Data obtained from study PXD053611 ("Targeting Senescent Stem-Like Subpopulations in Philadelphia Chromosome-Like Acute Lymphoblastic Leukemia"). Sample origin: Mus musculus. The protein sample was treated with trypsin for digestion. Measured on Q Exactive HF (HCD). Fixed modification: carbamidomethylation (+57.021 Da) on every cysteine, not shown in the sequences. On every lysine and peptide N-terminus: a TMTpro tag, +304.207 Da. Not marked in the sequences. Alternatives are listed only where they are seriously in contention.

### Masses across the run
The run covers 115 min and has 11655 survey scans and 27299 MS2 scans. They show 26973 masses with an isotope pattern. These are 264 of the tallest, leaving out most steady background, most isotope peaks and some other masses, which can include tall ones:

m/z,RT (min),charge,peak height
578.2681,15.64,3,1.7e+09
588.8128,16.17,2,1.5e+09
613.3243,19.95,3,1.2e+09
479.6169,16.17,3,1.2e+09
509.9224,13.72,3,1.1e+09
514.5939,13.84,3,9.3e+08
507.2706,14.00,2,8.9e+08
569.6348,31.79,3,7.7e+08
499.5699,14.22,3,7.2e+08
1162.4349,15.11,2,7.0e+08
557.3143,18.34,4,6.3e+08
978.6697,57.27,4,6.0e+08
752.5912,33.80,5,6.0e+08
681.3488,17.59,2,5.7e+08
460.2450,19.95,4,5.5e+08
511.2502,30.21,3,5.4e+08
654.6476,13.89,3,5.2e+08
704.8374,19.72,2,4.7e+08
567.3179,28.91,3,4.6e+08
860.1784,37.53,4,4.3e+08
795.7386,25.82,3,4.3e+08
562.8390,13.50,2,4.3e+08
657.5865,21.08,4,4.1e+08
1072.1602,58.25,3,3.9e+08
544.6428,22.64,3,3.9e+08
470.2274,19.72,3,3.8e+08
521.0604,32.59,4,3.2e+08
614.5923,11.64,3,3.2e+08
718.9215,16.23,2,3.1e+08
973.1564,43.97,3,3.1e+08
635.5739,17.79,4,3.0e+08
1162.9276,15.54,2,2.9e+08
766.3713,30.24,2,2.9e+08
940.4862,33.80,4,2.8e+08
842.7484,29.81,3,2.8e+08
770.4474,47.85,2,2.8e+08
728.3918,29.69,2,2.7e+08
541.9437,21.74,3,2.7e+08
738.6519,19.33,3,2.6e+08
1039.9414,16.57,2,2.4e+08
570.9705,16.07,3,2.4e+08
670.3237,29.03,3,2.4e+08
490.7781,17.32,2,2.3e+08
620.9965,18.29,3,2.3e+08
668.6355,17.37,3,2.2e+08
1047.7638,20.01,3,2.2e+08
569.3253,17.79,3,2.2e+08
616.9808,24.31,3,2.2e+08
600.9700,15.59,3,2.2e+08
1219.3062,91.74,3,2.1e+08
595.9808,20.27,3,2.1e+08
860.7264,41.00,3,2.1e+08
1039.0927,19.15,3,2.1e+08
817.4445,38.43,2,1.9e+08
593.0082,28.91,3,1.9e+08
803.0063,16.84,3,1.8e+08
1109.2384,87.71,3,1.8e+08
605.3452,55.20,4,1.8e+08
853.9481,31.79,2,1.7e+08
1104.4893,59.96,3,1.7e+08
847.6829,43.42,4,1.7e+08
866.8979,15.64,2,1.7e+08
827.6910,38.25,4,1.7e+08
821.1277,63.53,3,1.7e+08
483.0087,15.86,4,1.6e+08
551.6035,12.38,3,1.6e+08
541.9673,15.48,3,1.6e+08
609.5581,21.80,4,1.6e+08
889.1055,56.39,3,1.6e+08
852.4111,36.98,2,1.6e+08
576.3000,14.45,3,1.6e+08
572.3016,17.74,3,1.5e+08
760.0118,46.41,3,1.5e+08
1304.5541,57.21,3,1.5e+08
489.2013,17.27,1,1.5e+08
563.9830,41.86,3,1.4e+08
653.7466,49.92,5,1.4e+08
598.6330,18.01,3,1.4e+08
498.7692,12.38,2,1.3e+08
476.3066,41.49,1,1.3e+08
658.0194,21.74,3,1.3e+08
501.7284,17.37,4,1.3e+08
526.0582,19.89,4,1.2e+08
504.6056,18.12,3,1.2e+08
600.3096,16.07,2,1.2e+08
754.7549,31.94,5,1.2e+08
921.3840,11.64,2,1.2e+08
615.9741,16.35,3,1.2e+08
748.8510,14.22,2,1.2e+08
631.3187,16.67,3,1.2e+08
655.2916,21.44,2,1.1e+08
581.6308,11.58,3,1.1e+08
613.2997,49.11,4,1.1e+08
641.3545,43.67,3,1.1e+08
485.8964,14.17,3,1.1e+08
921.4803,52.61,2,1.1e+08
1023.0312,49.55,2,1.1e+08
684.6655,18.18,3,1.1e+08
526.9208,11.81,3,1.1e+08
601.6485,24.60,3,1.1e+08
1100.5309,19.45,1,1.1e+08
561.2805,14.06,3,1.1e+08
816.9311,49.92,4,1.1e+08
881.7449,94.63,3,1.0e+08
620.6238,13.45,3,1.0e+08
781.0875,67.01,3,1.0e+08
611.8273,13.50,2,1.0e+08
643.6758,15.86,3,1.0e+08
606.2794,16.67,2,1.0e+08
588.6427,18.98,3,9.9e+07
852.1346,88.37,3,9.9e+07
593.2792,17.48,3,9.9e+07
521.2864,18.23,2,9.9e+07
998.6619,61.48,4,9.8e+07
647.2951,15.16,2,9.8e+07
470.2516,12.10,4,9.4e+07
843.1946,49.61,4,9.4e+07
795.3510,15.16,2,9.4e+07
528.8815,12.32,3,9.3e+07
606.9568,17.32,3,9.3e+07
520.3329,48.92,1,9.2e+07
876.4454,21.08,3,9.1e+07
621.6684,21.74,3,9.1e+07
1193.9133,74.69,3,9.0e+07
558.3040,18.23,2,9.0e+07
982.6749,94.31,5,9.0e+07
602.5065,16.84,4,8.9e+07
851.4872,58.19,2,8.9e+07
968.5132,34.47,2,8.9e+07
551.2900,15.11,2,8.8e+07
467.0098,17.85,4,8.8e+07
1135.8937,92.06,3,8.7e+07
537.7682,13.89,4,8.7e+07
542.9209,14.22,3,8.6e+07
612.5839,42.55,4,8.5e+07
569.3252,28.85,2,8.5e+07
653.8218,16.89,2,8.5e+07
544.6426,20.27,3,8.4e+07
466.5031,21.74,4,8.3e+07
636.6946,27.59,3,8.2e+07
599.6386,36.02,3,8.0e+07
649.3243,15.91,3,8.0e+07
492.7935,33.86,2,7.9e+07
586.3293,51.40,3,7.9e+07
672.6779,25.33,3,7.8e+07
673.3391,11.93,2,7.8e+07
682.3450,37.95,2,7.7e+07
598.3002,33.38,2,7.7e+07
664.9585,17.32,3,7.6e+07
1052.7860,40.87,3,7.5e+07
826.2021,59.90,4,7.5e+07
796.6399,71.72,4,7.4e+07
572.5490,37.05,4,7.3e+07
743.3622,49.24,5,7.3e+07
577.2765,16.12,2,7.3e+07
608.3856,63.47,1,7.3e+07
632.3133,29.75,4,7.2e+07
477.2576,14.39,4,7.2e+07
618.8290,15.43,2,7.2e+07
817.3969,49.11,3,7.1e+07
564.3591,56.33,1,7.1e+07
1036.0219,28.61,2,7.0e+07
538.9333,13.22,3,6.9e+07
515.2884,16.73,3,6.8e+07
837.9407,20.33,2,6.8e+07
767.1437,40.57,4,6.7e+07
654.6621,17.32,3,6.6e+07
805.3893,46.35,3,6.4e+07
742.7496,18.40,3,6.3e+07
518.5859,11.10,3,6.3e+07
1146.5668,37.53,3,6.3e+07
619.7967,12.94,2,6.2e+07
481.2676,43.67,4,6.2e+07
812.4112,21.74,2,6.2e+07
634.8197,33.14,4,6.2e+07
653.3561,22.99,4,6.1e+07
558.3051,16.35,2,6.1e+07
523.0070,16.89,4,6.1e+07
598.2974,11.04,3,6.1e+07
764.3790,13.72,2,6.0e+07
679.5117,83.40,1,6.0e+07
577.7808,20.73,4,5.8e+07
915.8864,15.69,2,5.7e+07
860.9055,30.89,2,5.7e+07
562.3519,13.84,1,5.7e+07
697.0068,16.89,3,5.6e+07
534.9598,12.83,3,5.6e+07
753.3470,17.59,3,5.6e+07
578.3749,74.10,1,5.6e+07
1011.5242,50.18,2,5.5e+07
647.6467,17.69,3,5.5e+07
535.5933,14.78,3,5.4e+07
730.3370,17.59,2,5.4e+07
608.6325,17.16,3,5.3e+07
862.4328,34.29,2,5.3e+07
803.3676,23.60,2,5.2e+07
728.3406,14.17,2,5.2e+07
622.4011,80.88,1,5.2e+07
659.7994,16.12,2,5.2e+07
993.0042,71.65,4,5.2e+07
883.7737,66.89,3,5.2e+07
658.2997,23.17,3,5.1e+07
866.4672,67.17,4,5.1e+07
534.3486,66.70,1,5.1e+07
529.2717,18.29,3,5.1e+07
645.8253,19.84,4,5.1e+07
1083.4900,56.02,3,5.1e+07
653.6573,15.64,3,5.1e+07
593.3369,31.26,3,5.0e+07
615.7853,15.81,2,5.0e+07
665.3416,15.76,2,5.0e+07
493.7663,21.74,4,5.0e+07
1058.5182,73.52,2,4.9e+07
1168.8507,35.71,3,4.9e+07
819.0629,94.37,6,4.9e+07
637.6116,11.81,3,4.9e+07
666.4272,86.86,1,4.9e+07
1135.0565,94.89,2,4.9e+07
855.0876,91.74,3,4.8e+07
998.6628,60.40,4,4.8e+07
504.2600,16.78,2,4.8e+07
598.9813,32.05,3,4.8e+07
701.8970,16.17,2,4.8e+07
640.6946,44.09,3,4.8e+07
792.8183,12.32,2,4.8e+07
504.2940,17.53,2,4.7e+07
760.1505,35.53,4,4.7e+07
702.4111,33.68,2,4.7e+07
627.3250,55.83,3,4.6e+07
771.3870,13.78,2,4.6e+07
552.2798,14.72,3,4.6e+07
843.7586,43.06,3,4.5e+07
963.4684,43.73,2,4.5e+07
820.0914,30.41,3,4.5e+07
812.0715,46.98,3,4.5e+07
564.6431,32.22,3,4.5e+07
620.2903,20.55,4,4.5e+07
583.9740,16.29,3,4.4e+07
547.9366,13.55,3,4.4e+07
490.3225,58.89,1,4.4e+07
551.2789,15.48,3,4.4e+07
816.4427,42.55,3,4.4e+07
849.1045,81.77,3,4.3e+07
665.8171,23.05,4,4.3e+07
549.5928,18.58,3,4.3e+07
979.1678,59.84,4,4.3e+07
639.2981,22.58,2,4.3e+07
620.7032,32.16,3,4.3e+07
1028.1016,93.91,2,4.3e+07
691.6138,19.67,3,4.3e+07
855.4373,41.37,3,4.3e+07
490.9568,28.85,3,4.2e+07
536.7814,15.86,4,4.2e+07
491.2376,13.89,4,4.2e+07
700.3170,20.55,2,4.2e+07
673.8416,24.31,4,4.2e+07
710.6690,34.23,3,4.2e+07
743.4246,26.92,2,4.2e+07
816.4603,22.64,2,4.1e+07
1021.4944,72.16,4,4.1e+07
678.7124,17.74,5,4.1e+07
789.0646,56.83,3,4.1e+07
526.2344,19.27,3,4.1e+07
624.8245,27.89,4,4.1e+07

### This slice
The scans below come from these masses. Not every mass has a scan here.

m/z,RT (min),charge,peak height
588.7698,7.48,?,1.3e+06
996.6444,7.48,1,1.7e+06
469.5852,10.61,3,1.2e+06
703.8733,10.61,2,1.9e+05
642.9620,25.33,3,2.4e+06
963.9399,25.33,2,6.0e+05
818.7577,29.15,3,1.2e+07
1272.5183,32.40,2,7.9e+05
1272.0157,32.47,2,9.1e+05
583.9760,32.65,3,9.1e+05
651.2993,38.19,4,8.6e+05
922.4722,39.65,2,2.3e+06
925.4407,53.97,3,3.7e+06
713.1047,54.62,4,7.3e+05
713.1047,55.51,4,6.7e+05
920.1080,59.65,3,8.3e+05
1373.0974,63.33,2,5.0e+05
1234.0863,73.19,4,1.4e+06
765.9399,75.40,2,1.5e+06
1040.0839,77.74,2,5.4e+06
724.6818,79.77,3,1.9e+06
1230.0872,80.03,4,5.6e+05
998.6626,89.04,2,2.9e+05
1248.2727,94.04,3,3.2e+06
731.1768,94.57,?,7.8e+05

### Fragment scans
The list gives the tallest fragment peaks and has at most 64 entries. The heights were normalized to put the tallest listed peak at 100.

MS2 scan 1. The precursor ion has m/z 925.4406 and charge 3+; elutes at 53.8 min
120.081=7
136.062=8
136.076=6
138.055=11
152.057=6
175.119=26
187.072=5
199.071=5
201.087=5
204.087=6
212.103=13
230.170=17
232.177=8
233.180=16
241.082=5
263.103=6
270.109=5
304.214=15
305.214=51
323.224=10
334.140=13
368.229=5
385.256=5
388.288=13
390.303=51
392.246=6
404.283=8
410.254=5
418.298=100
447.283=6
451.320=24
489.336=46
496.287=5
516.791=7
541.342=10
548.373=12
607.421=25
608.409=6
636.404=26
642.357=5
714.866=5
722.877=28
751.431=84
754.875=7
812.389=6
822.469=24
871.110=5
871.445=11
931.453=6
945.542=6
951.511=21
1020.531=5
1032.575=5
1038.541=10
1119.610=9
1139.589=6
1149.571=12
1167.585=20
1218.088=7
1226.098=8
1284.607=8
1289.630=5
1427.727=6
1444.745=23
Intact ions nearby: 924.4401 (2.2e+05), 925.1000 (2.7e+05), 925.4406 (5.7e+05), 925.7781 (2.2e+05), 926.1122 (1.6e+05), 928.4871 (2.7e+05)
Annotated peaks: y1 at 175.119 | y2 at 607.421 | y2++ at 304.214 | b1 at 418.298 | b2 at 489.336 | b3 at 636.404 | b4 at 751.431 | b5 at 822.469 | b6 at 951.511 | b7 at 1038.541 | b8 at 1167.585 | y11-H3PO4++ at 754.875 | b7-H2O at 1020.531 | b8-H2O at 1149.571 | a1 at 390.303 | a3 at 608.409 | a8 at 1139.589 | internal DA at 187.072 | internal AE at 201.087 | internal PN at 212.103 | internal FD at 263.103 | internal AFD at 334.140 | imm. F at 120.081 | whole tag at 305.214
Call: IAFDAESEPNNSSGS(+79.97)M(+15.99)EKR selected as M+1 (prob. 40%) / IAFDAESEPNNSS(+79.97)GSM(+15.99)EKR selected as M+1 (prob. 30%) / IAFDAESEPNNS(+79.97)SGSM(+15.99)EKR selected as M+1 (prob. 25%)

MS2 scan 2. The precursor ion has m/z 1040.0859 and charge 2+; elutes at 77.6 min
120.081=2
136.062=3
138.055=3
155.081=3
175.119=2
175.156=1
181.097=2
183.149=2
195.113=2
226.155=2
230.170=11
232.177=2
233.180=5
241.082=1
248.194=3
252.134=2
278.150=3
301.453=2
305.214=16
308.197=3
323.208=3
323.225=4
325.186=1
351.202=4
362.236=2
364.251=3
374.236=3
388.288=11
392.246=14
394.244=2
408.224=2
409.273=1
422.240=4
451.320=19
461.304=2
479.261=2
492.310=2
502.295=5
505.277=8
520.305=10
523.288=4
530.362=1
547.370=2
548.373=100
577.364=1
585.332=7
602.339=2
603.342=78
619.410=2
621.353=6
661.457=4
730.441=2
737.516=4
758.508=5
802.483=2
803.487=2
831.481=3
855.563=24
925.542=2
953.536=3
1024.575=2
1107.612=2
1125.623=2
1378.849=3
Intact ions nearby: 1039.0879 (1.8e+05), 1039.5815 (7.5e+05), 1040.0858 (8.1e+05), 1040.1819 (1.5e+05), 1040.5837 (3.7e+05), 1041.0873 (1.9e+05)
Annotated peaks: y1 at 451.320 | y2 at 548.373 | y3 at 661.457 | y4 at 758.508 | y5 at 855.563 | y7 at 1107.612 | b1 at 392.246 | b2 at 520.305 | b3 at 621.353 | y2-H2O at 530.362 | b2-H2O at 502.295 | b3-H2O at 603.342 | b7-H2O at 953.536 | b8-H2O at 1024.575 | b9-H3PO4 at 1125.623 | a1 at 364.251 | a2 at 492.310 | internal PG at 155.081 | internal PP at 195.113 | internal PPG at 252.134 | internal PPI at 308.197 | internal PGVA at 325.186 | internal PPGV at 351.202 | internal PPGVA at 422.240 | whole tag at 305.214
Call: SQTPPGVAT(+79.97)PPIPK selected as M+1 (prob. 90%) / SQT(+79.97)PPGVATPPIPK selected as M+1 (prob. 5%)

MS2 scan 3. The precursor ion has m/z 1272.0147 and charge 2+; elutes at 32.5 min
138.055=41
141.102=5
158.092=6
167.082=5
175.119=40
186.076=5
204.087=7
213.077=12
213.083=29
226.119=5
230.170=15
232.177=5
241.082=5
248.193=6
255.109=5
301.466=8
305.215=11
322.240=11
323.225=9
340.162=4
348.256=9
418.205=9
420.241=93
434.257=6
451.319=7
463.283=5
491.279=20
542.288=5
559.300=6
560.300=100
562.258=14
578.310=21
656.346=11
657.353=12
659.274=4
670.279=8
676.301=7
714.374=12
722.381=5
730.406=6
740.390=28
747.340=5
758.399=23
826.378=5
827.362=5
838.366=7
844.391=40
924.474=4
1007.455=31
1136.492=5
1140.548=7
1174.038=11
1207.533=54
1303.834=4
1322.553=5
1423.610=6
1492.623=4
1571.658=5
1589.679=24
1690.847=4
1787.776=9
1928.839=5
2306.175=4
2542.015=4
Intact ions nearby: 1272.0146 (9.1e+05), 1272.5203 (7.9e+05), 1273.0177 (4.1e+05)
Annotated peaks: y1 at 175.119 | y4 at 418.205 | y6 at 562.258 | y7 at 676.301 | y8 at 747.340 | y9 at 844.391 | y10 at 1007.455 | y11 at 1136.492 | y12 at 1207.533 | y13 at 1322.553 | y14 at 1423.610 | b1 at 420.241 | b2 at 491.279 | y1-NH3 at 158.092 | y7-NH3 at 659.274 | y9-H2O at 826.378 | y9-NH3 at 827.362 | y15-H3PO4 at 1492.623 | y16-H3PO4 at 1589.679 | y18-H3PO4 at 1787.776 | b3-H3PO4 at 560.300 | b4-H3PO4 at 657.353 | b5-H3PO4 at 758.399 | b5-H2O at 838.366 | a2 at 463.283 | internal PANG at 340.162 | whole tag at 305.215
Call: DAS(+79.97)PTPS(+79.97)TDAEYPANGSGADR (prob. 55%) / DASPT(+79.97)PS(+79.97)TDAEYPANGSGADR (prob. 35%)

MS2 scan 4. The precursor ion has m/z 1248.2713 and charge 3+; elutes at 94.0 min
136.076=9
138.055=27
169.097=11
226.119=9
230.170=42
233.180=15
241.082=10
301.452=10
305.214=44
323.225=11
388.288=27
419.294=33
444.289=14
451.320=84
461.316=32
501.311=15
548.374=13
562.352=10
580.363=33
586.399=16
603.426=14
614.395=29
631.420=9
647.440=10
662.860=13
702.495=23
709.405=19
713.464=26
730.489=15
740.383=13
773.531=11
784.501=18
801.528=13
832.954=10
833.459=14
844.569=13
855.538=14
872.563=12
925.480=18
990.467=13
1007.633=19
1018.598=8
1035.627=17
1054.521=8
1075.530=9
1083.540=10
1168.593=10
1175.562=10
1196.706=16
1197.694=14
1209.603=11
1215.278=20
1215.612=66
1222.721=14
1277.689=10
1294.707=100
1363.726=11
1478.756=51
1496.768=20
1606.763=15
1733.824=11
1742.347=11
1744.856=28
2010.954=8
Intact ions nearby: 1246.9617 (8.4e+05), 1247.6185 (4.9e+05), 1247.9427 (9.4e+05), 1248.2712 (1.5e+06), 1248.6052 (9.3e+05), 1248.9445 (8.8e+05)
Annotated peaks: y1 at 451.320 | y2 at 580.363 | y3 at 709.405 | y5 at 925.480 | y6 at 1054.521 | y11++ at 832.954 | y15++ at 1083.540 | b1 at 461.316 | b3 at 631.420 | b4 at 730.489 | b5 at 801.528 | b6 at 872.563 | b7 at 1035.627 | b10 at 1294.707 | y2-H2O at 562.352 | y17-H3PO4++ at 1175.562 | b2-NH3 at 501.311 | b3-NH3 at 614.395 | b4-NH3 at 713.464 | b5-NH3 at 784.501 | b6-NH3 at 855.538 | b7-NH3 at 1018.598 | b10-NH3 at 1277.689 | b11-H3PO4 at 1363.726 | b12-H3PO4 at 1478.756 | b16-H3PO4++ at 990.467 | a3 at 603.426 | a4 at 702.495 | a5 at 773.531 | a6 at 844.569 | a7 at 1007.633 | prec-H3PO4+++ at 1215.278 | imm. Y at 136.076 | whole tag at 305.214 | y11++ isotope at 833.459 | prec-H3PO4+++ isotope at 1215.612
Call: RGLVAAYSGDS(+79.97)DNEEELVERLESEEEK selected as M+1 (prob. 99%)

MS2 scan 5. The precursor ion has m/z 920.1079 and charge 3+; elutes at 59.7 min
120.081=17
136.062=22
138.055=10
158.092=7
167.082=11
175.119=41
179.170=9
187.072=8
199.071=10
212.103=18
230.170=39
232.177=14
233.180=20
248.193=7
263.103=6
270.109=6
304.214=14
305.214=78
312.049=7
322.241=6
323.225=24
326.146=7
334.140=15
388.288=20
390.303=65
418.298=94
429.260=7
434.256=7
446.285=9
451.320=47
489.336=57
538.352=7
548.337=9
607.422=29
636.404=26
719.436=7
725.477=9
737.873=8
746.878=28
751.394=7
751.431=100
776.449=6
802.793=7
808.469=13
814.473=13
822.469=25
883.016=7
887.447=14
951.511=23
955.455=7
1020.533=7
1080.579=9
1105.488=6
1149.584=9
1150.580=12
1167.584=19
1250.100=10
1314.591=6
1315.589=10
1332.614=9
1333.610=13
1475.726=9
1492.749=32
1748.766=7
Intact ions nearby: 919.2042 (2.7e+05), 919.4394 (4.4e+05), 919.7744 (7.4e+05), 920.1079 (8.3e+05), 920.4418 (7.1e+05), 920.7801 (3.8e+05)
Annotated peaks: y1 at 175.119 | y2 at 607.422 | y2++ at 304.214 | y4++ at 434.256 | b1 at 418.298 | b2 at 489.336 | b3 at 636.404 | b4 at 751.431 | b5 at 822.469 | b6 at 951.511 | b8 at 1167.584 | y1-NH3 at 158.092 | y3-NH3 at 719.436 | y7-H3PO4 at 1080.579 | y11-H3PO4++ at 746.878 | b7-H2O at 1020.533 | b8-H2O at 1149.584 | a1 at 390.303 | internal DA at 187.072 | internal PN at 212.103 | internal FD at 263.103 | internal PNN at 326.146 | internal AFD at 334.140 | imm. F at 120.081 | whole tag at 305.214 | b8-H2O isotope at 1150.580
Call: IAFDAESEPNNSSGS(+79.97)MEKR selected as M+1 (prob. 55%) / IAFDAESEPNNSS(+79.97)GSMEKR selected as M+1 (prob. 40%) / IAFDAESEPNNS(+79.97)SGSMEKR selected as M+1 (prob. 5%)

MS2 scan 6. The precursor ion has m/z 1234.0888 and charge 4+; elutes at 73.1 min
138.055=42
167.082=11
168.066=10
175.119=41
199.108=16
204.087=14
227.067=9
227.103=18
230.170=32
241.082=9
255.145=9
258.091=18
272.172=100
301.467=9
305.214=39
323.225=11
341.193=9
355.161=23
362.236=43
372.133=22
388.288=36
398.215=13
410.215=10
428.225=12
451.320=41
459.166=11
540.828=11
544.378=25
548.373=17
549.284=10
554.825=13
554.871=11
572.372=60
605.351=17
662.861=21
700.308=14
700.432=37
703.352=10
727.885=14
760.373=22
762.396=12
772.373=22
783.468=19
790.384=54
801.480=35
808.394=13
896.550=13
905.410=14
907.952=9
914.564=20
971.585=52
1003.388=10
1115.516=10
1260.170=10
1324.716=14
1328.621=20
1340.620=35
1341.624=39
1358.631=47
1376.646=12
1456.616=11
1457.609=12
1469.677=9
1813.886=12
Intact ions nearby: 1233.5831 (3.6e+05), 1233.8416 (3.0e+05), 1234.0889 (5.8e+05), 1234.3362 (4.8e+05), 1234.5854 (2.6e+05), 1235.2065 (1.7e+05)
Annotated peaks: y1 at 175.119 | y2 at 272.172 | y8 at 1003.388 | y12 at 1456.616 | b1 at 362.236 | b3 at 572.372 | b4 at 700.432 | b5 at 801.480 | b6 at 914.564 | b7 at 971.585 | b8++ at 554.825 | b9++ at 605.351 | b10 at 1324.716 | b10++ at 662.861 | b15 at 1813.886 | y2-NH3 at 255.145 | y3-H3PO4 at 341.193 | y4-H3PO4 at 428.225 | y6-H3PO4 at 703.352 | y7-H3PO4 at 790.384 | y8-H3PO4 at 905.410 | y12-H3PO4 at 1358.631 | b5-H2O at 783.468 | b6-H2O at 896.550 | a3 at 544.378 | internal PT at 199.108 | internal PE at 227.103 | internal PC at 258.091 | internal QPE at 355.161 | internal PCN at 372.133 | internal PCNS at 459.166 | internal PCNSLQ at 700.308 | whole tag at 305.214 | y12 isotope at 1457.609
Call: GPIQTLGHTDESASDKGPTQM(+15.99)PCNSLQPEQVDSFQSS(+79.97)PR selected as M+2 (prob. 85%)

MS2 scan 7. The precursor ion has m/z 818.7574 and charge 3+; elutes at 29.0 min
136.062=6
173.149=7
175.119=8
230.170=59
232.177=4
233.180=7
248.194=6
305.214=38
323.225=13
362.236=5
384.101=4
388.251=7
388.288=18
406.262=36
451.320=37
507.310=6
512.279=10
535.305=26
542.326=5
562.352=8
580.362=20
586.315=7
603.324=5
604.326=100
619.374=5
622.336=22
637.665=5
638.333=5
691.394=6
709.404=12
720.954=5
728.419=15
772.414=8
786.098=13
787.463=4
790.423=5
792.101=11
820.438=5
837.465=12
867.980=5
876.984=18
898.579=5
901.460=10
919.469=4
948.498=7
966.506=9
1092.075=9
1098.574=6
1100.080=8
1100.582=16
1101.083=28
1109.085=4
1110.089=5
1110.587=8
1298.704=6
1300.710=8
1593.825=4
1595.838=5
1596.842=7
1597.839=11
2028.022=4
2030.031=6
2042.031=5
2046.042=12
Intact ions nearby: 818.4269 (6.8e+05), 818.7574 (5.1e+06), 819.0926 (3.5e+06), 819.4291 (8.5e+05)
Annotated peaks: y1 at 451.320 | y2 at 580.362 | y3 at 709.404 | y4 at 837.465 | y5 at 966.506 | y7++ at 728.419 | y10++ at 876.984 | b1 at 406.262 | b2 at 535.305 | y2-H2O at 562.352 | y3-H2O at 691.394 | y4-NH3 at 820.438 | y5-H2O at 948.498 | y10-H2O++ at 867.980 | b3-H3PO4 at 604.326 | b5-H3PO4 at 772.414 | b6-H3PO4 at 901.460 | a2 at 507.310 | prec-H3PO4+++ at 786.098 | internal EGK at 619.374 | internal PAEGK at 787.463 | whole tag at 305.214
Call: TES(+79.97)PAEGKEQEEK (prob. 99%)

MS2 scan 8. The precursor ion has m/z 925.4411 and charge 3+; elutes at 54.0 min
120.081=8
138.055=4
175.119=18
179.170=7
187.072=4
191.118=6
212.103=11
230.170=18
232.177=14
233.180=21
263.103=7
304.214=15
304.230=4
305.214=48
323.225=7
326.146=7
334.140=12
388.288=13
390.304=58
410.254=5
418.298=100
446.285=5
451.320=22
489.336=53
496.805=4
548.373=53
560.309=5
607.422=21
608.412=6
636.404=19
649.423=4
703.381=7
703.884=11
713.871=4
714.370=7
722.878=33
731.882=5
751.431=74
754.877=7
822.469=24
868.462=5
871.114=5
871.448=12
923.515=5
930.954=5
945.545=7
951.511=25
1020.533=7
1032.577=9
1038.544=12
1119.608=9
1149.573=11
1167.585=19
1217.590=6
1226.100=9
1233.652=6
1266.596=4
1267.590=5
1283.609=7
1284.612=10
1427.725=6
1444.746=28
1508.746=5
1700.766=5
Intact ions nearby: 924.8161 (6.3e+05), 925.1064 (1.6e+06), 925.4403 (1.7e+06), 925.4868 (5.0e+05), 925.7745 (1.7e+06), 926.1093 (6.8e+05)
Annotated peaks: y1 at 175.119 | y2 at 607.422 | y2++ at 304.214 | b1 at 418.298 | b2 at 489.336 | b3 at 636.404 | b4 at 751.431 | b5 at 822.469 | b6 at 951.511 | b7 at 1038.544 | b8 at 1167.585 | y8-CH4SO at 1217.590 | y11-H3PO4 at 1508.746 | y11-H3PO4++ at 754.877 | b7-H2O at 1020.533 | b8-H2O at 1149.573 | a1 at 390.304 | a3 at 608.412 | a6 at 923.515 | internal DA at 187.072 | internal PN at 212.103 | internal FD at 263.103 | internal PNN at 326.146 | internal AFD at 334.140 | imm. F at 120.081 | whole tag at 305.214
Call: IAFDAESEPNNSSGS(+79.97)M(+15.99)EKR selected as M+1 (prob. 40%) / IAFDAESEPNNSS(+79.97)GSM(+15.99)EKR selected as M+1 (prob. 30%) / IAFDAESEPNNS(+79.97)SGSM(+15.99)EKR selected as M+1 (prob. 25%)

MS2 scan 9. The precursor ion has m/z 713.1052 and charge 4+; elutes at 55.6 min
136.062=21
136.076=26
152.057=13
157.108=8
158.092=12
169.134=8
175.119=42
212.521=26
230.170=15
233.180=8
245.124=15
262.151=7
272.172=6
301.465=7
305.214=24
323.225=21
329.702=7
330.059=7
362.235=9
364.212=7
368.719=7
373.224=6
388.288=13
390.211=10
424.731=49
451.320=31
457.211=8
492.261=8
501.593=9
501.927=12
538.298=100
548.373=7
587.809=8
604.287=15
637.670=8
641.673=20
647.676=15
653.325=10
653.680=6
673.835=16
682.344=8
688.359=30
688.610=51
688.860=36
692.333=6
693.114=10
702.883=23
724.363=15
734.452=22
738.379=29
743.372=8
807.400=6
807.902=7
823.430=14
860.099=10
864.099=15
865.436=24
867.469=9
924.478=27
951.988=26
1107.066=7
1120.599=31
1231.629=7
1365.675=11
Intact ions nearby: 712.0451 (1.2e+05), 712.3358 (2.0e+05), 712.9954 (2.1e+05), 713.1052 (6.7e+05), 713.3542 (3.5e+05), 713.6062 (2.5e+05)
Annotated peaks: y1 at 175.119 | y2 at 262.151 | y4 at 538.298 | y5 at 653.325 | y6 at 724.363 | y7 at 823.430 | y8 at 924.478 | y10 at 1120.599 | y12++ at 702.883 | b1 at 362.235 | b5++ at 424.731 | y1-H2O at 157.108 | y1-NH3 at 158.092 | y2-NH3 at 245.124 | y18-H3PO4++ at 951.988 | b9-H3PO4++ at 587.809 | b10-H3PO4 at 1231.629 | b11-H3PO4++ at 673.835 | b19-H3PO4++ at 1107.066 | prec-H3PO4++++ at 688.359 | imm. Y at 136.076 | whole tag at 305.214 | prec-H3PO4++++ isotope at 688.610 | prec-H3PO4++++ 2nd isotope at 688.860
Call: GNRTDGS(+79.97)ISGDRQPVTVADYISR selected as M+1 (prob. 55%) / GNRTDGSIS(+79.97)GDRQPVTVADYISR selected as M+1 (prob. 40%)

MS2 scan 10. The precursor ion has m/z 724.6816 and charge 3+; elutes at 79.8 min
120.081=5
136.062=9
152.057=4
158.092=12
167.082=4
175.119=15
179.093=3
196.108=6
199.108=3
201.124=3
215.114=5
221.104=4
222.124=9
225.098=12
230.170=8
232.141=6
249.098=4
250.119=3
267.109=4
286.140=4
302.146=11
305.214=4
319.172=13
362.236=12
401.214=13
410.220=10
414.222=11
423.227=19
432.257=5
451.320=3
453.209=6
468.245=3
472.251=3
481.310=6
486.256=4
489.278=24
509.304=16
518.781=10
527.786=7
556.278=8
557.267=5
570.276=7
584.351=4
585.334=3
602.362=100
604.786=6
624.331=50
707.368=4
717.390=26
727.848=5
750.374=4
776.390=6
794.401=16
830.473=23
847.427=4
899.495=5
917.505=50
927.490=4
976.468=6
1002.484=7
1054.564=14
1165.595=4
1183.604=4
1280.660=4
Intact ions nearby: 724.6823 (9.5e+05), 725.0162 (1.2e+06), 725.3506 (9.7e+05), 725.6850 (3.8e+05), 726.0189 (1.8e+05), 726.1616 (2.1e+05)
Annotated peaks: y1 at 175.119 | y2 at 232.141 | y3 at 319.172 | y4 at 432.257 | y5 at 489.278 | y6 at 602.362 | y7 at 717.390 | y8 at 830.473 | y9 at 917.505 | y10 at 1054.564 | y10++ at 527.786 | y11 at 1183.604 | y12 at 1280.660 | b1 at 362.236 | b2 at 509.304 | b3 at 624.331 | y1-NH3 at 158.092 | y2-NH3 at 215.114 | y3-NH3 at 302.146 | y5-NH3 at 472.251 | y6-H2O at 584.351 | y6-NH3 at 585.334 | y9-H2O at 899.495 | y10-H2O++ at 518.781 | y11-H2O at 1165.595 | b4-H2O at 707.368 | b5-H3PO4 at 794.401 | a2 at 481.310 | internal SL at 201.124 | internal HS at 225.098 | internal EH-H2O at 249.098 | internal EH at 267.109 | internal DLG at 286.140 | internal HSLD at 453.209 | imm. F at 120.081 | whole tag at 305.214
Call: GFDTS(+79.97)PEHSLDLGISGR (prob. 75%) / GFDT(+79.97)SPEHSLDLGISGR (prob. 25%)

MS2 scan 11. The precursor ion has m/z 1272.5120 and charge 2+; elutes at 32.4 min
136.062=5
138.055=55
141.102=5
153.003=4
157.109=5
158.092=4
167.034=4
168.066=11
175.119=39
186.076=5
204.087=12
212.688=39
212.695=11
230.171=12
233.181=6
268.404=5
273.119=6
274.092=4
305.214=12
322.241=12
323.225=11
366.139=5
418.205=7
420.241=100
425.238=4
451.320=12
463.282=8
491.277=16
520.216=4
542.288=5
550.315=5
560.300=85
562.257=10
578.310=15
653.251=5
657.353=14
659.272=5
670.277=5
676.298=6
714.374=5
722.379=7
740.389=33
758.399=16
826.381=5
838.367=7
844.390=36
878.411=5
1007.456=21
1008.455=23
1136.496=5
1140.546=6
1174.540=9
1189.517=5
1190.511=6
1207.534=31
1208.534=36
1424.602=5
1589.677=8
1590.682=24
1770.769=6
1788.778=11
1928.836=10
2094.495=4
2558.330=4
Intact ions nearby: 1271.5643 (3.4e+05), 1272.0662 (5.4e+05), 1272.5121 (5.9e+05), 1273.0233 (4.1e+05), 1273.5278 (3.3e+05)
Annotated peaks: y1 at 175.119 | y4 at 418.205 | y6 at 562.257 | y7 at 676.298 | y9 at 844.390 | y10 at 1007.456 | y11 at 1136.496 | y12 at 1207.534 | b1 at 420.241 | b2 at 491.277 | b3 at 578.310 | y1-H2O at 157.109 | y1-NH3 at 158.092 | y2-NH3 at 273.119 | y7-NH3 at 659.272 | y9-H2O at 826.381 | y12-H2O at 1189.517 | y12-NH3 at 1190.511 | y16-H3PO4 at 1589.677 | b3-H2O at 560.300 | b4-H2O at 657.353 | b5-H3PO4 at 758.399 | b5-H2O at 838.367 | a2 at 463.282 | a3 at 550.315 | whole tag at 305.214 | y10 isotope at 1008.455 | y12 isotope at 1208.534 | y16-H3PO4 isotope at 1590.682
Call: DASPT(+79.97)PS(+79.97)TDAEYPANGSGADR selected as M+1 (prob. 40%) / DASPT(+79.97)PST(+79.97)DAEYPANGSGADR selected as M+1 (prob. 30%) / DAS(+79.97)PTPS(+79.97)TDAEYPANGSGADR selected as M+1 (prob. 5%) / DAS(+79.97)PTPST(+79.97)DAEYPANGSGADR selected as M+1 (prob. 5%)

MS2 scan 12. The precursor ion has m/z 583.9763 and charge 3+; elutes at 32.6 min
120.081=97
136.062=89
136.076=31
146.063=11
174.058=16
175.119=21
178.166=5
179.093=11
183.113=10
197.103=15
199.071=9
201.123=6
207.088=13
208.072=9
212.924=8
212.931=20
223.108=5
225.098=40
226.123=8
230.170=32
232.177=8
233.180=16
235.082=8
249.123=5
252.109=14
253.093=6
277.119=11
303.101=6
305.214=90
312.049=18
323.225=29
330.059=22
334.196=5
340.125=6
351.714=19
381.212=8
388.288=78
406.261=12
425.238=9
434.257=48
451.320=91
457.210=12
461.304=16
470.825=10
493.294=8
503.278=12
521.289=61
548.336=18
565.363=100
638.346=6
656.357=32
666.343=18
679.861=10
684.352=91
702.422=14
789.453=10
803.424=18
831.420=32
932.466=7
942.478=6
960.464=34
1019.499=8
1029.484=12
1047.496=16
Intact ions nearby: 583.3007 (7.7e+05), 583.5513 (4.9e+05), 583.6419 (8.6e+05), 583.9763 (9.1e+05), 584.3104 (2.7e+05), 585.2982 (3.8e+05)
Annotated peaks: y1 at 451.320 | y2 at 565.363 | y3 at 702.422 | y3++ at 351.714 | y4 at 789.453 | b1 at 434.257 | b2 at 521.289 | b3 at 684.352 | b4 at 831.420 | b5 at 960.464 | b6 at 1047.496 | y2-NH3 at 548.336 | b2-H2O at 503.278 | b3-H2O at 666.343 | b6-H2O at 1029.484 | a1 at 406.261 | a2 at 493.294 | a3 at 656.357 | a4 at 803.424 | a5 at 932.466 | a6 at 1019.499 | internal SH-CO at 197.103 | internal SH-H2O at 207.088 | internal SH at 225.098 | internal FE-CO at 249.123 | internal HN at 252.109 | internal FE at 277.119 | imm. F at 120.081 | imm. Y at 136.076 | whole tag at 305.214
Call: ESYFESHNK selected as M+1 (prob. 99%)

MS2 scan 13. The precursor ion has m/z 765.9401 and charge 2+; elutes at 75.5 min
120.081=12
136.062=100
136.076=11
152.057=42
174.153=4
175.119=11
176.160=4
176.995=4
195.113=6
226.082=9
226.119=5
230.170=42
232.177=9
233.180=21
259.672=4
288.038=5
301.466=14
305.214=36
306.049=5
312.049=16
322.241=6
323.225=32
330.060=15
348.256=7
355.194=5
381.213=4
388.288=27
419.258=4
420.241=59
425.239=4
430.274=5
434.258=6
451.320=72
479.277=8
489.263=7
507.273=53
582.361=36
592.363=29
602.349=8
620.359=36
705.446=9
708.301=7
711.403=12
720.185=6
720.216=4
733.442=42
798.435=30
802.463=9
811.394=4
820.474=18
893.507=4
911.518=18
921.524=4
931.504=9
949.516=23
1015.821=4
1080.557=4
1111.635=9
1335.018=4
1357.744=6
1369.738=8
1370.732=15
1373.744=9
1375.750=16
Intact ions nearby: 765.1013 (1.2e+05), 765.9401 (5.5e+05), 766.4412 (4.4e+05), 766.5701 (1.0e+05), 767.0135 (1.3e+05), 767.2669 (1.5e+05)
Annotated peaks: y1 at 451.320 | y2 at 582.361 | y3 at 711.403 | y4 at 798.435 | y5 at 911.518 | y7 at 1111.635 | b1 at 420.241 | b2 at 507.273 | b3 at 620.359 | b4 at 733.442 | b5 at 820.474 | b6 at 949.516 | b7 at 1080.557 | y5-H2O at 893.507 | b2-H2O at 489.263 | b3-H2O at 602.349 | b5-H2O at 802.463 | b6-H2O at 931.504 | a2 at 479.277 | a3 at 592.363 | a4 at 705.446 | a6 at 921.524 | whole tag at 305.214
Call: DSILSEMK (prob. 99%)

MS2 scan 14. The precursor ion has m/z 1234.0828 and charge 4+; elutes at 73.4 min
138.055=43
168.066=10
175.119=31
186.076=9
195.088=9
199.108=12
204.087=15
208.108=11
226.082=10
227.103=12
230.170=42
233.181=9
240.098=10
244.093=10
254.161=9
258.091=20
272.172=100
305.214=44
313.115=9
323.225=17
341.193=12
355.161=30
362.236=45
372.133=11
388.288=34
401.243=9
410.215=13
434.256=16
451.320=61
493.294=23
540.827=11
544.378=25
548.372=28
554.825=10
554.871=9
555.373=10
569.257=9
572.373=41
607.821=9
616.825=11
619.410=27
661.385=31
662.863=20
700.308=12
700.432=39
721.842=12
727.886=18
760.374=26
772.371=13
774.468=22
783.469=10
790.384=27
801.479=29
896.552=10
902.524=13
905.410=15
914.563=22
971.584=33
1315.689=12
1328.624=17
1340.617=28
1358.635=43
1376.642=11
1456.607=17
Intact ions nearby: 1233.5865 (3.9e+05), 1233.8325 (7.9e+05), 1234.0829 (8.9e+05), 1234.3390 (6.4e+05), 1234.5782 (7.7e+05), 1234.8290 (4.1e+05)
Annotated peaks: y1 at 175.119 | y2 at 272.172 | y12 at 1456.607 | b1 at 362.236 | b3 at 572.373 | b4 at 700.432 | b5 at 801.479 | b6 at 914.563 | b7 at 971.584 | b8++ at 554.825 | b10++ at 662.863 | y2-H2O at 254.161 | y3-H3PO4 at 341.193 | y7-H3PO4 at 790.384 | y8-H3PO4 at 905.410 | y12-H3PO4 at 1358.635 | b5-H2O at 783.469 | b6-H2O at 896.552 | a3 at 544.378 | internal QPE at 355.161 | internal PCN at 372.133 | internal PEQVD at 569.257 | internal PCNSLQ at 700.308 | whole tag at 305.214
Call: GPIQTLGHTDESASDKGPTQM(+15.99)PCNSLQPEQVDSFQSS(+79.97)PR selected as M+2 (prob. 85%)

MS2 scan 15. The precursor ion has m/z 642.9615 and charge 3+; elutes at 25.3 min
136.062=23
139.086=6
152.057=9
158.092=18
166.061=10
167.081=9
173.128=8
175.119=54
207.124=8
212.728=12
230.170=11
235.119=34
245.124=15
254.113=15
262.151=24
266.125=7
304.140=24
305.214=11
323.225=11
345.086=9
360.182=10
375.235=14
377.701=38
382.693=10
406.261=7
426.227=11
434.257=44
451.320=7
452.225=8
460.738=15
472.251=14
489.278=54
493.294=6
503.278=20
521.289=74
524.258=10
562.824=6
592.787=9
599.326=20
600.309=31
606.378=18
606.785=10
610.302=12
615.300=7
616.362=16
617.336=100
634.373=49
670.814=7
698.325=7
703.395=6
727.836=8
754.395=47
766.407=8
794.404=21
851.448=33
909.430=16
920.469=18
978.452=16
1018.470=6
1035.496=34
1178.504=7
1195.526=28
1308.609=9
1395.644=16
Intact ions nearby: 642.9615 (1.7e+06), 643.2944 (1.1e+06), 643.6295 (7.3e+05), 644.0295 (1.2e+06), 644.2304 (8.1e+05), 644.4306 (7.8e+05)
Annotated peaks: y1 at 175.119 | y2 at 262.151 | y3 at 375.235 | y4 at 489.278 | y5 at 617.336 | y6 at 754.395 | y6++ at 377.701 | y7 at 851.448 | y7++ at 426.227 | b1 at 434.257 | b2 at 521.289 | b3 at 634.373 | b4 at 794.404 | b5 at 909.430 | y1-NH3 at 158.092 | y2-NH3 at 245.124 | y4-NH3 at 472.251 | y5-H2O at 599.326 | y5-NH3 at 600.309 | y8-H3PO4 at 920.469 | y8-H3PO4++ at 460.738 | y9-H3PO4 at 1035.496 | y10-H3PO4 at 1195.526 | y11-H3PO4 at 1308.609 | y12-H3PO4 at 1395.644 | y12-H3PO4++ at 698.325 | b2-H2O at 503.278 | b3-H2O at 616.362 | b6-H3PO4 at 978.452 | b8-H3PO4++ at 606.785 | b9-H3PO4++ at 670.814 | b10-H3PO4++ at 727.836 | a1 at 406.261 | a2 at 493.294 | a3 at 606.378 | a4 at 766.407 | prec-H3PO4+++ at 610.302 | internal PH-CO at 207.124 | internal PH at 235.119 | internal HQ at 266.125 | whole tag at 305.214
Call: ESLCDS(+79.97)PHQNLSR (prob. 99%)

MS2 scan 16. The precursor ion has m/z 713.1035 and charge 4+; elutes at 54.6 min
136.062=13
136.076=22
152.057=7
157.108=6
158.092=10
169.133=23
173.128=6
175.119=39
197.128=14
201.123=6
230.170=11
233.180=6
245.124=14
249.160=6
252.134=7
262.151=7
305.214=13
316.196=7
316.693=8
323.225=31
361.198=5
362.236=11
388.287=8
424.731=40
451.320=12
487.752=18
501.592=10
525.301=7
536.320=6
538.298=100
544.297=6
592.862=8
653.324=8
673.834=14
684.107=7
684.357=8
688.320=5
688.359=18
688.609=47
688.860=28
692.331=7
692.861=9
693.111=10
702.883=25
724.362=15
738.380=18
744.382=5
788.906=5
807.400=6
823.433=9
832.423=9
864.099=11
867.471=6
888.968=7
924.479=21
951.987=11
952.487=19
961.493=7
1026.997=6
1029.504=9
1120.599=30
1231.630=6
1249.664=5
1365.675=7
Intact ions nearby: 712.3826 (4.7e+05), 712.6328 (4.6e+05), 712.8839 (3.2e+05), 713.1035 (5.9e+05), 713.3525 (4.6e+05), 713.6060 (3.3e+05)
Annotated peaks: y1 at 175.119 | y2 at 262.151 | y4 at 538.298 | y5 at 653.324 | y6 at 724.362 | y7 at 823.433 | y8 at 924.479 | y10 at 1120.599 | y12++ at 702.883 | y14++ at 788.906 | y15++ at 832.423 | y16++ at 888.968 | b1 at 362.236 | b3++ at 316.693 | b5++ at 424.731 | y1-H2O at 157.108 | y1-NH3 at 158.092 | y2-NH3 at 245.124 | y18-H3PO4++ at 951.987 | b7-H3PO4++ at 487.752 | b8-H3PO4++ at 544.297 | b10-H3PO4 at 1231.630 | b11-H3PO4++ at 673.834 | prec-H3PO4++++ at 688.359 | internal PV-CO at 169.133 | internal IS-CO at 173.128 | internal PV at 197.128 | internal IS at 201.123 | imm. Y at 136.076 | whole tag at 305.214 | prec-H3PO4++++ isotope at 688.609 | prec-H3PO4++++ 2nd isotope at 688.860 | y18-H3PO4++ isotope at 952.487
Call: GNRTDGS(+79.97)ISGDRQPVTVADYISR selected as M+1 (prob. 98%)

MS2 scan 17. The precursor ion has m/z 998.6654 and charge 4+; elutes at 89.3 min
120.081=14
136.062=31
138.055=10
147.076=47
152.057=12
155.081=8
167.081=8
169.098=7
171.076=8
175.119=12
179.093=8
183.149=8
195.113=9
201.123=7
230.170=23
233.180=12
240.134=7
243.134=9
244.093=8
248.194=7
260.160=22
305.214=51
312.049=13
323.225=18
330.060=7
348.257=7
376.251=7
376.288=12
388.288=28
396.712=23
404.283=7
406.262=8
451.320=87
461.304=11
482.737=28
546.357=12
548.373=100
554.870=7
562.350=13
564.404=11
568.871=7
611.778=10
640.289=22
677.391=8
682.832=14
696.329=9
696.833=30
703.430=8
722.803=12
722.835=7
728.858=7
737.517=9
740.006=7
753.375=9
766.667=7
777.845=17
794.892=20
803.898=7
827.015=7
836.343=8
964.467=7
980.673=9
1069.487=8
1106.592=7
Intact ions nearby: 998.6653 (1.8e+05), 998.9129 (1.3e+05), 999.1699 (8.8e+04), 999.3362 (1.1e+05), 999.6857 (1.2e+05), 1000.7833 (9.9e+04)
Annotated peaks: nothing assigned
Call: no reliable match

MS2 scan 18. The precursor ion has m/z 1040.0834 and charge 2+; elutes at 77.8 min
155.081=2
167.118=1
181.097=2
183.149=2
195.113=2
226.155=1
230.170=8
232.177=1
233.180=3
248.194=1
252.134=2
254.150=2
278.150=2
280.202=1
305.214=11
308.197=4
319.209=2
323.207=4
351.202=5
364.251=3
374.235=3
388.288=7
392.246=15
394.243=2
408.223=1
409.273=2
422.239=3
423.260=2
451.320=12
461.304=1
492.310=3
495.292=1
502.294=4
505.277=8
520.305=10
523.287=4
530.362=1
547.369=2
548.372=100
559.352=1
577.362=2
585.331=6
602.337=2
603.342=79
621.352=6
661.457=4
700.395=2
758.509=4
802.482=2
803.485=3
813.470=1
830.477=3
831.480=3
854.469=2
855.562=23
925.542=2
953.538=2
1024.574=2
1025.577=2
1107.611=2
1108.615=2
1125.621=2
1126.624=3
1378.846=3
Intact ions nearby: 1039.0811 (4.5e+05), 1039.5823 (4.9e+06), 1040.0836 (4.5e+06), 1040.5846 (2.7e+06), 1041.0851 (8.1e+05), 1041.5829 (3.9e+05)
Annotated peaks: y1 at 451.320 | y2 at 548.372 | y3 at 661.457 | y4 at 758.509 | y5 at 855.562 | y7 at 1107.611 | b1 at 392.246 | b2 at 520.305 | b3 at 621.352 | y2-H2O at 530.362 | b2-H2O at 502.294 | b3-H2O at 603.342 | b4-H2O at 700.395 | b6-H2O at 854.469 | b7-H2O at 953.538 | b8-H2O at 1024.574 | b9-H3PO4 at 1125.621 | a1 at 364.251 | a2 at 492.310 | internal PG at 155.081 | internal PP-CO at 167.118 | internal PP at 195.113 | internal PPG at 252.134 | internal PGV at 254.150 | internal PPI at 308.197 | internal PPGV at 351.202 | internal PPGVA at 422.239 | whole tag at 305.214 | b8-H2O isotope at 1025.577 | y7 isotope at 1108.615 | b9-H3PO4 isotope at 1126.624
Call: SQTPPGVAT(+79.97)PPIPK selected as M+1 (prob. 70%) / SQT(+79.97)PPGVATPPIPK selected as M+1 (prob. 25%)

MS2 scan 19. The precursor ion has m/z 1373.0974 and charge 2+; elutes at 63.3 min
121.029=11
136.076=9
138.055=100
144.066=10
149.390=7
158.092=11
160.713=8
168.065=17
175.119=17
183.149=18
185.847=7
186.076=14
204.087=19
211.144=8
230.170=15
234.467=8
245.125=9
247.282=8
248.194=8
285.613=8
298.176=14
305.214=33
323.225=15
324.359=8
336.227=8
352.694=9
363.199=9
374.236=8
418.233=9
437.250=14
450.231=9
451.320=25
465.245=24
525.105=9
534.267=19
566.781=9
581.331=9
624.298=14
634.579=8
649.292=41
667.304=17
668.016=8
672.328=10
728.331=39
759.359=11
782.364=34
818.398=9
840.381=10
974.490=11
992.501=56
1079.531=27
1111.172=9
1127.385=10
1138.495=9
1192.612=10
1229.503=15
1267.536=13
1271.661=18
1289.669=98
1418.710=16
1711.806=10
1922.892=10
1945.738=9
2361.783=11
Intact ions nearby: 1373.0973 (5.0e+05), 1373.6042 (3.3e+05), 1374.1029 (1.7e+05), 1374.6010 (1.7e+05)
Annotated peaks: y1 at 175.119 | y3 at 363.199 | y4 at 450.231 | y6 at 624.298 | y8 at 782.364 | y10 at 992.501 | y11 at 1079.531 | y12 at 1192.612 | y13 at 1289.669 | y14 at 1418.710 | b1 at 465.245 | b3 at 667.304 | y1-NH3 at 158.092 | y2-NH3 at 245.125 | y10-H2O at 974.490 | y13-H2O at 1271.661 | b2-H2O at 534.267 | b3-H2O at 649.292 | b8-H3PO4 at 1229.503 | a1 at 437.250 | internal PL-CO at 183.149 | internal PL at 211.144 | internal PLS at 298.176 | imm. Y at 136.076 | whole tag at 305.214
Call: CSDNS(+79.97)SYEEPLSPISASSSTSR (prob. 45%) / CS(+79.97)DNSSYEEPLSPISASSSTSR (prob. 30%) / CSDNSS(+79.97)YEEPLSPISASSSTSR (prob. 20%)

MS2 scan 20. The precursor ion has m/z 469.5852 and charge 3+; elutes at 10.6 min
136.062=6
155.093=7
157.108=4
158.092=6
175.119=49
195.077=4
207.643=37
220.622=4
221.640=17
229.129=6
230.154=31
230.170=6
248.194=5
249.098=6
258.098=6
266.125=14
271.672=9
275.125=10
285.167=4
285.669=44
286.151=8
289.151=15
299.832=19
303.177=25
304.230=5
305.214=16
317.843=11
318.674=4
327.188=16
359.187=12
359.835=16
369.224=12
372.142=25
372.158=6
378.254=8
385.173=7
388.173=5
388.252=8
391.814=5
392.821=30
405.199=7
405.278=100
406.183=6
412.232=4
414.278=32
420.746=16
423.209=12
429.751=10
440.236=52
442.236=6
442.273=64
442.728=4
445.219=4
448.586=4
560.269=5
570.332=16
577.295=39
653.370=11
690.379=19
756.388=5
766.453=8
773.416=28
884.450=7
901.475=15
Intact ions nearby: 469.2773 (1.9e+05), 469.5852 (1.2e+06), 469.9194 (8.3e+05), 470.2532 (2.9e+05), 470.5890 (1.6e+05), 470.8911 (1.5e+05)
Annotated peaks: y1 at 175.119 | y2 at 303.177 | y3 at 440.236 | y3++ at 220.622 | y4 at 577.295 | y4++ at 289.151 | y5 at 690.379 | b1 at 442.273 | b1++ at 221.640 | b2 at 570.332 | b2++ at 285.669 | b3++ at 359.187 | y1-H2O at 157.108 | y1-NH3 at 158.092 | y2-H2O at 285.167 | y2-NH3 at 286.151 | y3-NH3 at 423.209 | y4-NH3 at 560.269 | y6-CH4SO at 773.416 | y7-CH4SO at 901.475 | b3-CH4SO at 653.370 | b4-CH4SO at 766.453 | a1 at 414.278 | internal HQ at 266.125 | internal HH at 275.125 | whole tag at 305.214
Call: HQM(+15.99)IHHQR (prob. 99%)

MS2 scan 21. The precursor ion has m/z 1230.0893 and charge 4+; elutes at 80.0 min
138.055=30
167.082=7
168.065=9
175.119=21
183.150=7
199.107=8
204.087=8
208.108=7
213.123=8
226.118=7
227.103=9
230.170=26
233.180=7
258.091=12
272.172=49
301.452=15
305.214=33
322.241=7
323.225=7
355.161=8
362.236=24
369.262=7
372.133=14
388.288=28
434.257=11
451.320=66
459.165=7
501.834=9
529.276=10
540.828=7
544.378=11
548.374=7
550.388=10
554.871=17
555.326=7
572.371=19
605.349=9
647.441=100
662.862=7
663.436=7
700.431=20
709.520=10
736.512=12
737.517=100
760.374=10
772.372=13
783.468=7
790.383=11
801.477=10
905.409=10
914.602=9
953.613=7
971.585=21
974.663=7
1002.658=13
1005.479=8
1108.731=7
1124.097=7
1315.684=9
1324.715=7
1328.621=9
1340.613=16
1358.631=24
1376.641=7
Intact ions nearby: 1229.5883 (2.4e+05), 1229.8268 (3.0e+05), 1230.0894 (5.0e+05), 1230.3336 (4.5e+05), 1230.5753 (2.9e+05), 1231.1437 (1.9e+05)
Annotated peaks: y1 at 175.119 | y2 at 272.172 | b1 at 362.236 | b3 at 572.371 | b4 at 700.431 | b5 at 801.477 | b7 at 971.585 | b9++ at 605.349 | b10 at 1324.715 | b10++ at 662.862 | y7-H3PO4 at 790.383 | y8-H3PO4 at 905.409 | y12-H3PO4 at 1358.631 | b5-H2O at 783.468 | a3 at 544.378 | internal QPE at 355.161 | internal PCN at 372.133 | internal PCNS at 459.165 | whole tag at 305.214
Call: GPIQTLGHTDESASDKGPTQMPCNSLQPEQVDSFQSS(+79.97)PR selected as M+2 (prob. 70%) / GPIQTLGHTDESASDKGPTQMPCNSLQPEQVDSFQS(+79.97)SPR selected as M+2 (prob. 10%) / GPIQTLGHTDESASDKGPTQMPCNSLQPEQVDS(+79.97)FQSSPR selected as M+2 (prob. 5%)

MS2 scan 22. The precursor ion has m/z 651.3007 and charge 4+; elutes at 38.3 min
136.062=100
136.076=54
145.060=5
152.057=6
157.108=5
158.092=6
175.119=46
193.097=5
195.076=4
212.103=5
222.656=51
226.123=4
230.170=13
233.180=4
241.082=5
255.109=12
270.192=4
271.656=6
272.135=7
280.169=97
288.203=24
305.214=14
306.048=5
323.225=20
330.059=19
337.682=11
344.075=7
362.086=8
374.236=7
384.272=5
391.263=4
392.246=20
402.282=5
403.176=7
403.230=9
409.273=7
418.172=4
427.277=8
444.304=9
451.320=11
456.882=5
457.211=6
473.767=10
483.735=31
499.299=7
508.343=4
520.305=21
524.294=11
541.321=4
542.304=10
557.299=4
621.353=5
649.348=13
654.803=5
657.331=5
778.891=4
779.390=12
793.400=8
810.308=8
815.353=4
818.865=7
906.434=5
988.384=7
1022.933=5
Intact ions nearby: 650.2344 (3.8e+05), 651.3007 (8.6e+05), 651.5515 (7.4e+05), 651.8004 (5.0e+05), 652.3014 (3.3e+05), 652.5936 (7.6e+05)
Annotated peaks: y1 at 175.119 | y2 at 288.203 | y3 at 444.304 | y3++ at 222.656 | y4++ at 280.169 | y5++ at 337.682 | y7++ at 483.735 | y10+++ at 456.882 | b1 at 392.246 | b2 at 520.305 | b3 at 649.348 | b5 at 793.400 | b11++ at 818.865 | y1-H2O at 157.108 | y1-NH3 at 158.092 | y2-H2O at 270.192 | y3-NH3 at 427.277 | y4-H2O at 541.321 | y4-NH3 at 542.304 | y4-NH3++ at 271.656 | y5-NH3 at 657.331 | y12-NH3++ at 815.353 | a3 at 621.353 | internal SG at 145.060 | internal DR at 272.135 | internal DRM at 403.176 | imm. Y at 136.076 | whole tag at 305.214
Call: SQESGYYDRMDYEDDRLR (prob. 99%)

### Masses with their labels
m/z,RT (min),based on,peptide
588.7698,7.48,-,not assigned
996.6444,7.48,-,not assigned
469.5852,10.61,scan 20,HQM(+15.99)IHHQR
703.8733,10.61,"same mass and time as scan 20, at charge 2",HQM(+15.99)IHHQR
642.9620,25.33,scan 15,ESLCDS(+79.97)PHQNLSR
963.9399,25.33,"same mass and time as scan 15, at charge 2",ESLCDS(+79.97)PHQNLSR
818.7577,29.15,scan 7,TES(+79.97)PAEGKEQEEK
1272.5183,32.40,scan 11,DASPT(+79.97)PS(+79.97)TDAEYPANGSGADR selected as M+1 (site uncertain)
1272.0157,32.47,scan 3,DAS(+79.97)PTPS(+79.97)TDAEYPANGSGADR (site uncertain)
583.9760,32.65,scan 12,ESYFESHNK selected as M+1
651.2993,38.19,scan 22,SQESGYYDRMDYEDDRLR
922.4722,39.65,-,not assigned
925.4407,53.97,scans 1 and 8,IAFDAESEPNNSSGS(+79.97)M(+15.99)EKR selected as M+1 (site uncertain)
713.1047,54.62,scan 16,GNRTDGS(+79.97)ISGDRQPVTVADYISR selected as M+1
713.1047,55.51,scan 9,GNRTDGS(+79.97)ISGDRQPVTVADYISR selected as M+1 (site uncertain)
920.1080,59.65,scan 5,IAFDAESEPNNSSGS(+79.97)MEKR selected as M+1 (site uncertain)
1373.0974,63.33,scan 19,CSDNS(+79.97)SYEEPLSPISASSSTSR (site uncertain)
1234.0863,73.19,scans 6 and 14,GPIQTLGHTDESASDKGPTQM(+15.99)PCNSLQPEQVDSFQSS(+79.97)PR selected as M+2
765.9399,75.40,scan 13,DSILSEMK
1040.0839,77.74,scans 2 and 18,SQTPPGVAT(+79.97)PPIPK selected as M+1 (site uncertain)
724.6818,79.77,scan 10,GFDTS(+79.97)PEHSLDLGISGR (site uncertain)
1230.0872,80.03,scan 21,GPIQTLGHTDESASDKGPTQMPCNSLQPEQVDSFQSS(+79.97)PR selected as M+2 (site uncertain)
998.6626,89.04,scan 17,not assigned
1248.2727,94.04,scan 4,RGLVAAYSGDS(+79.97)DNEEELVERLESEEEK selected as M+1
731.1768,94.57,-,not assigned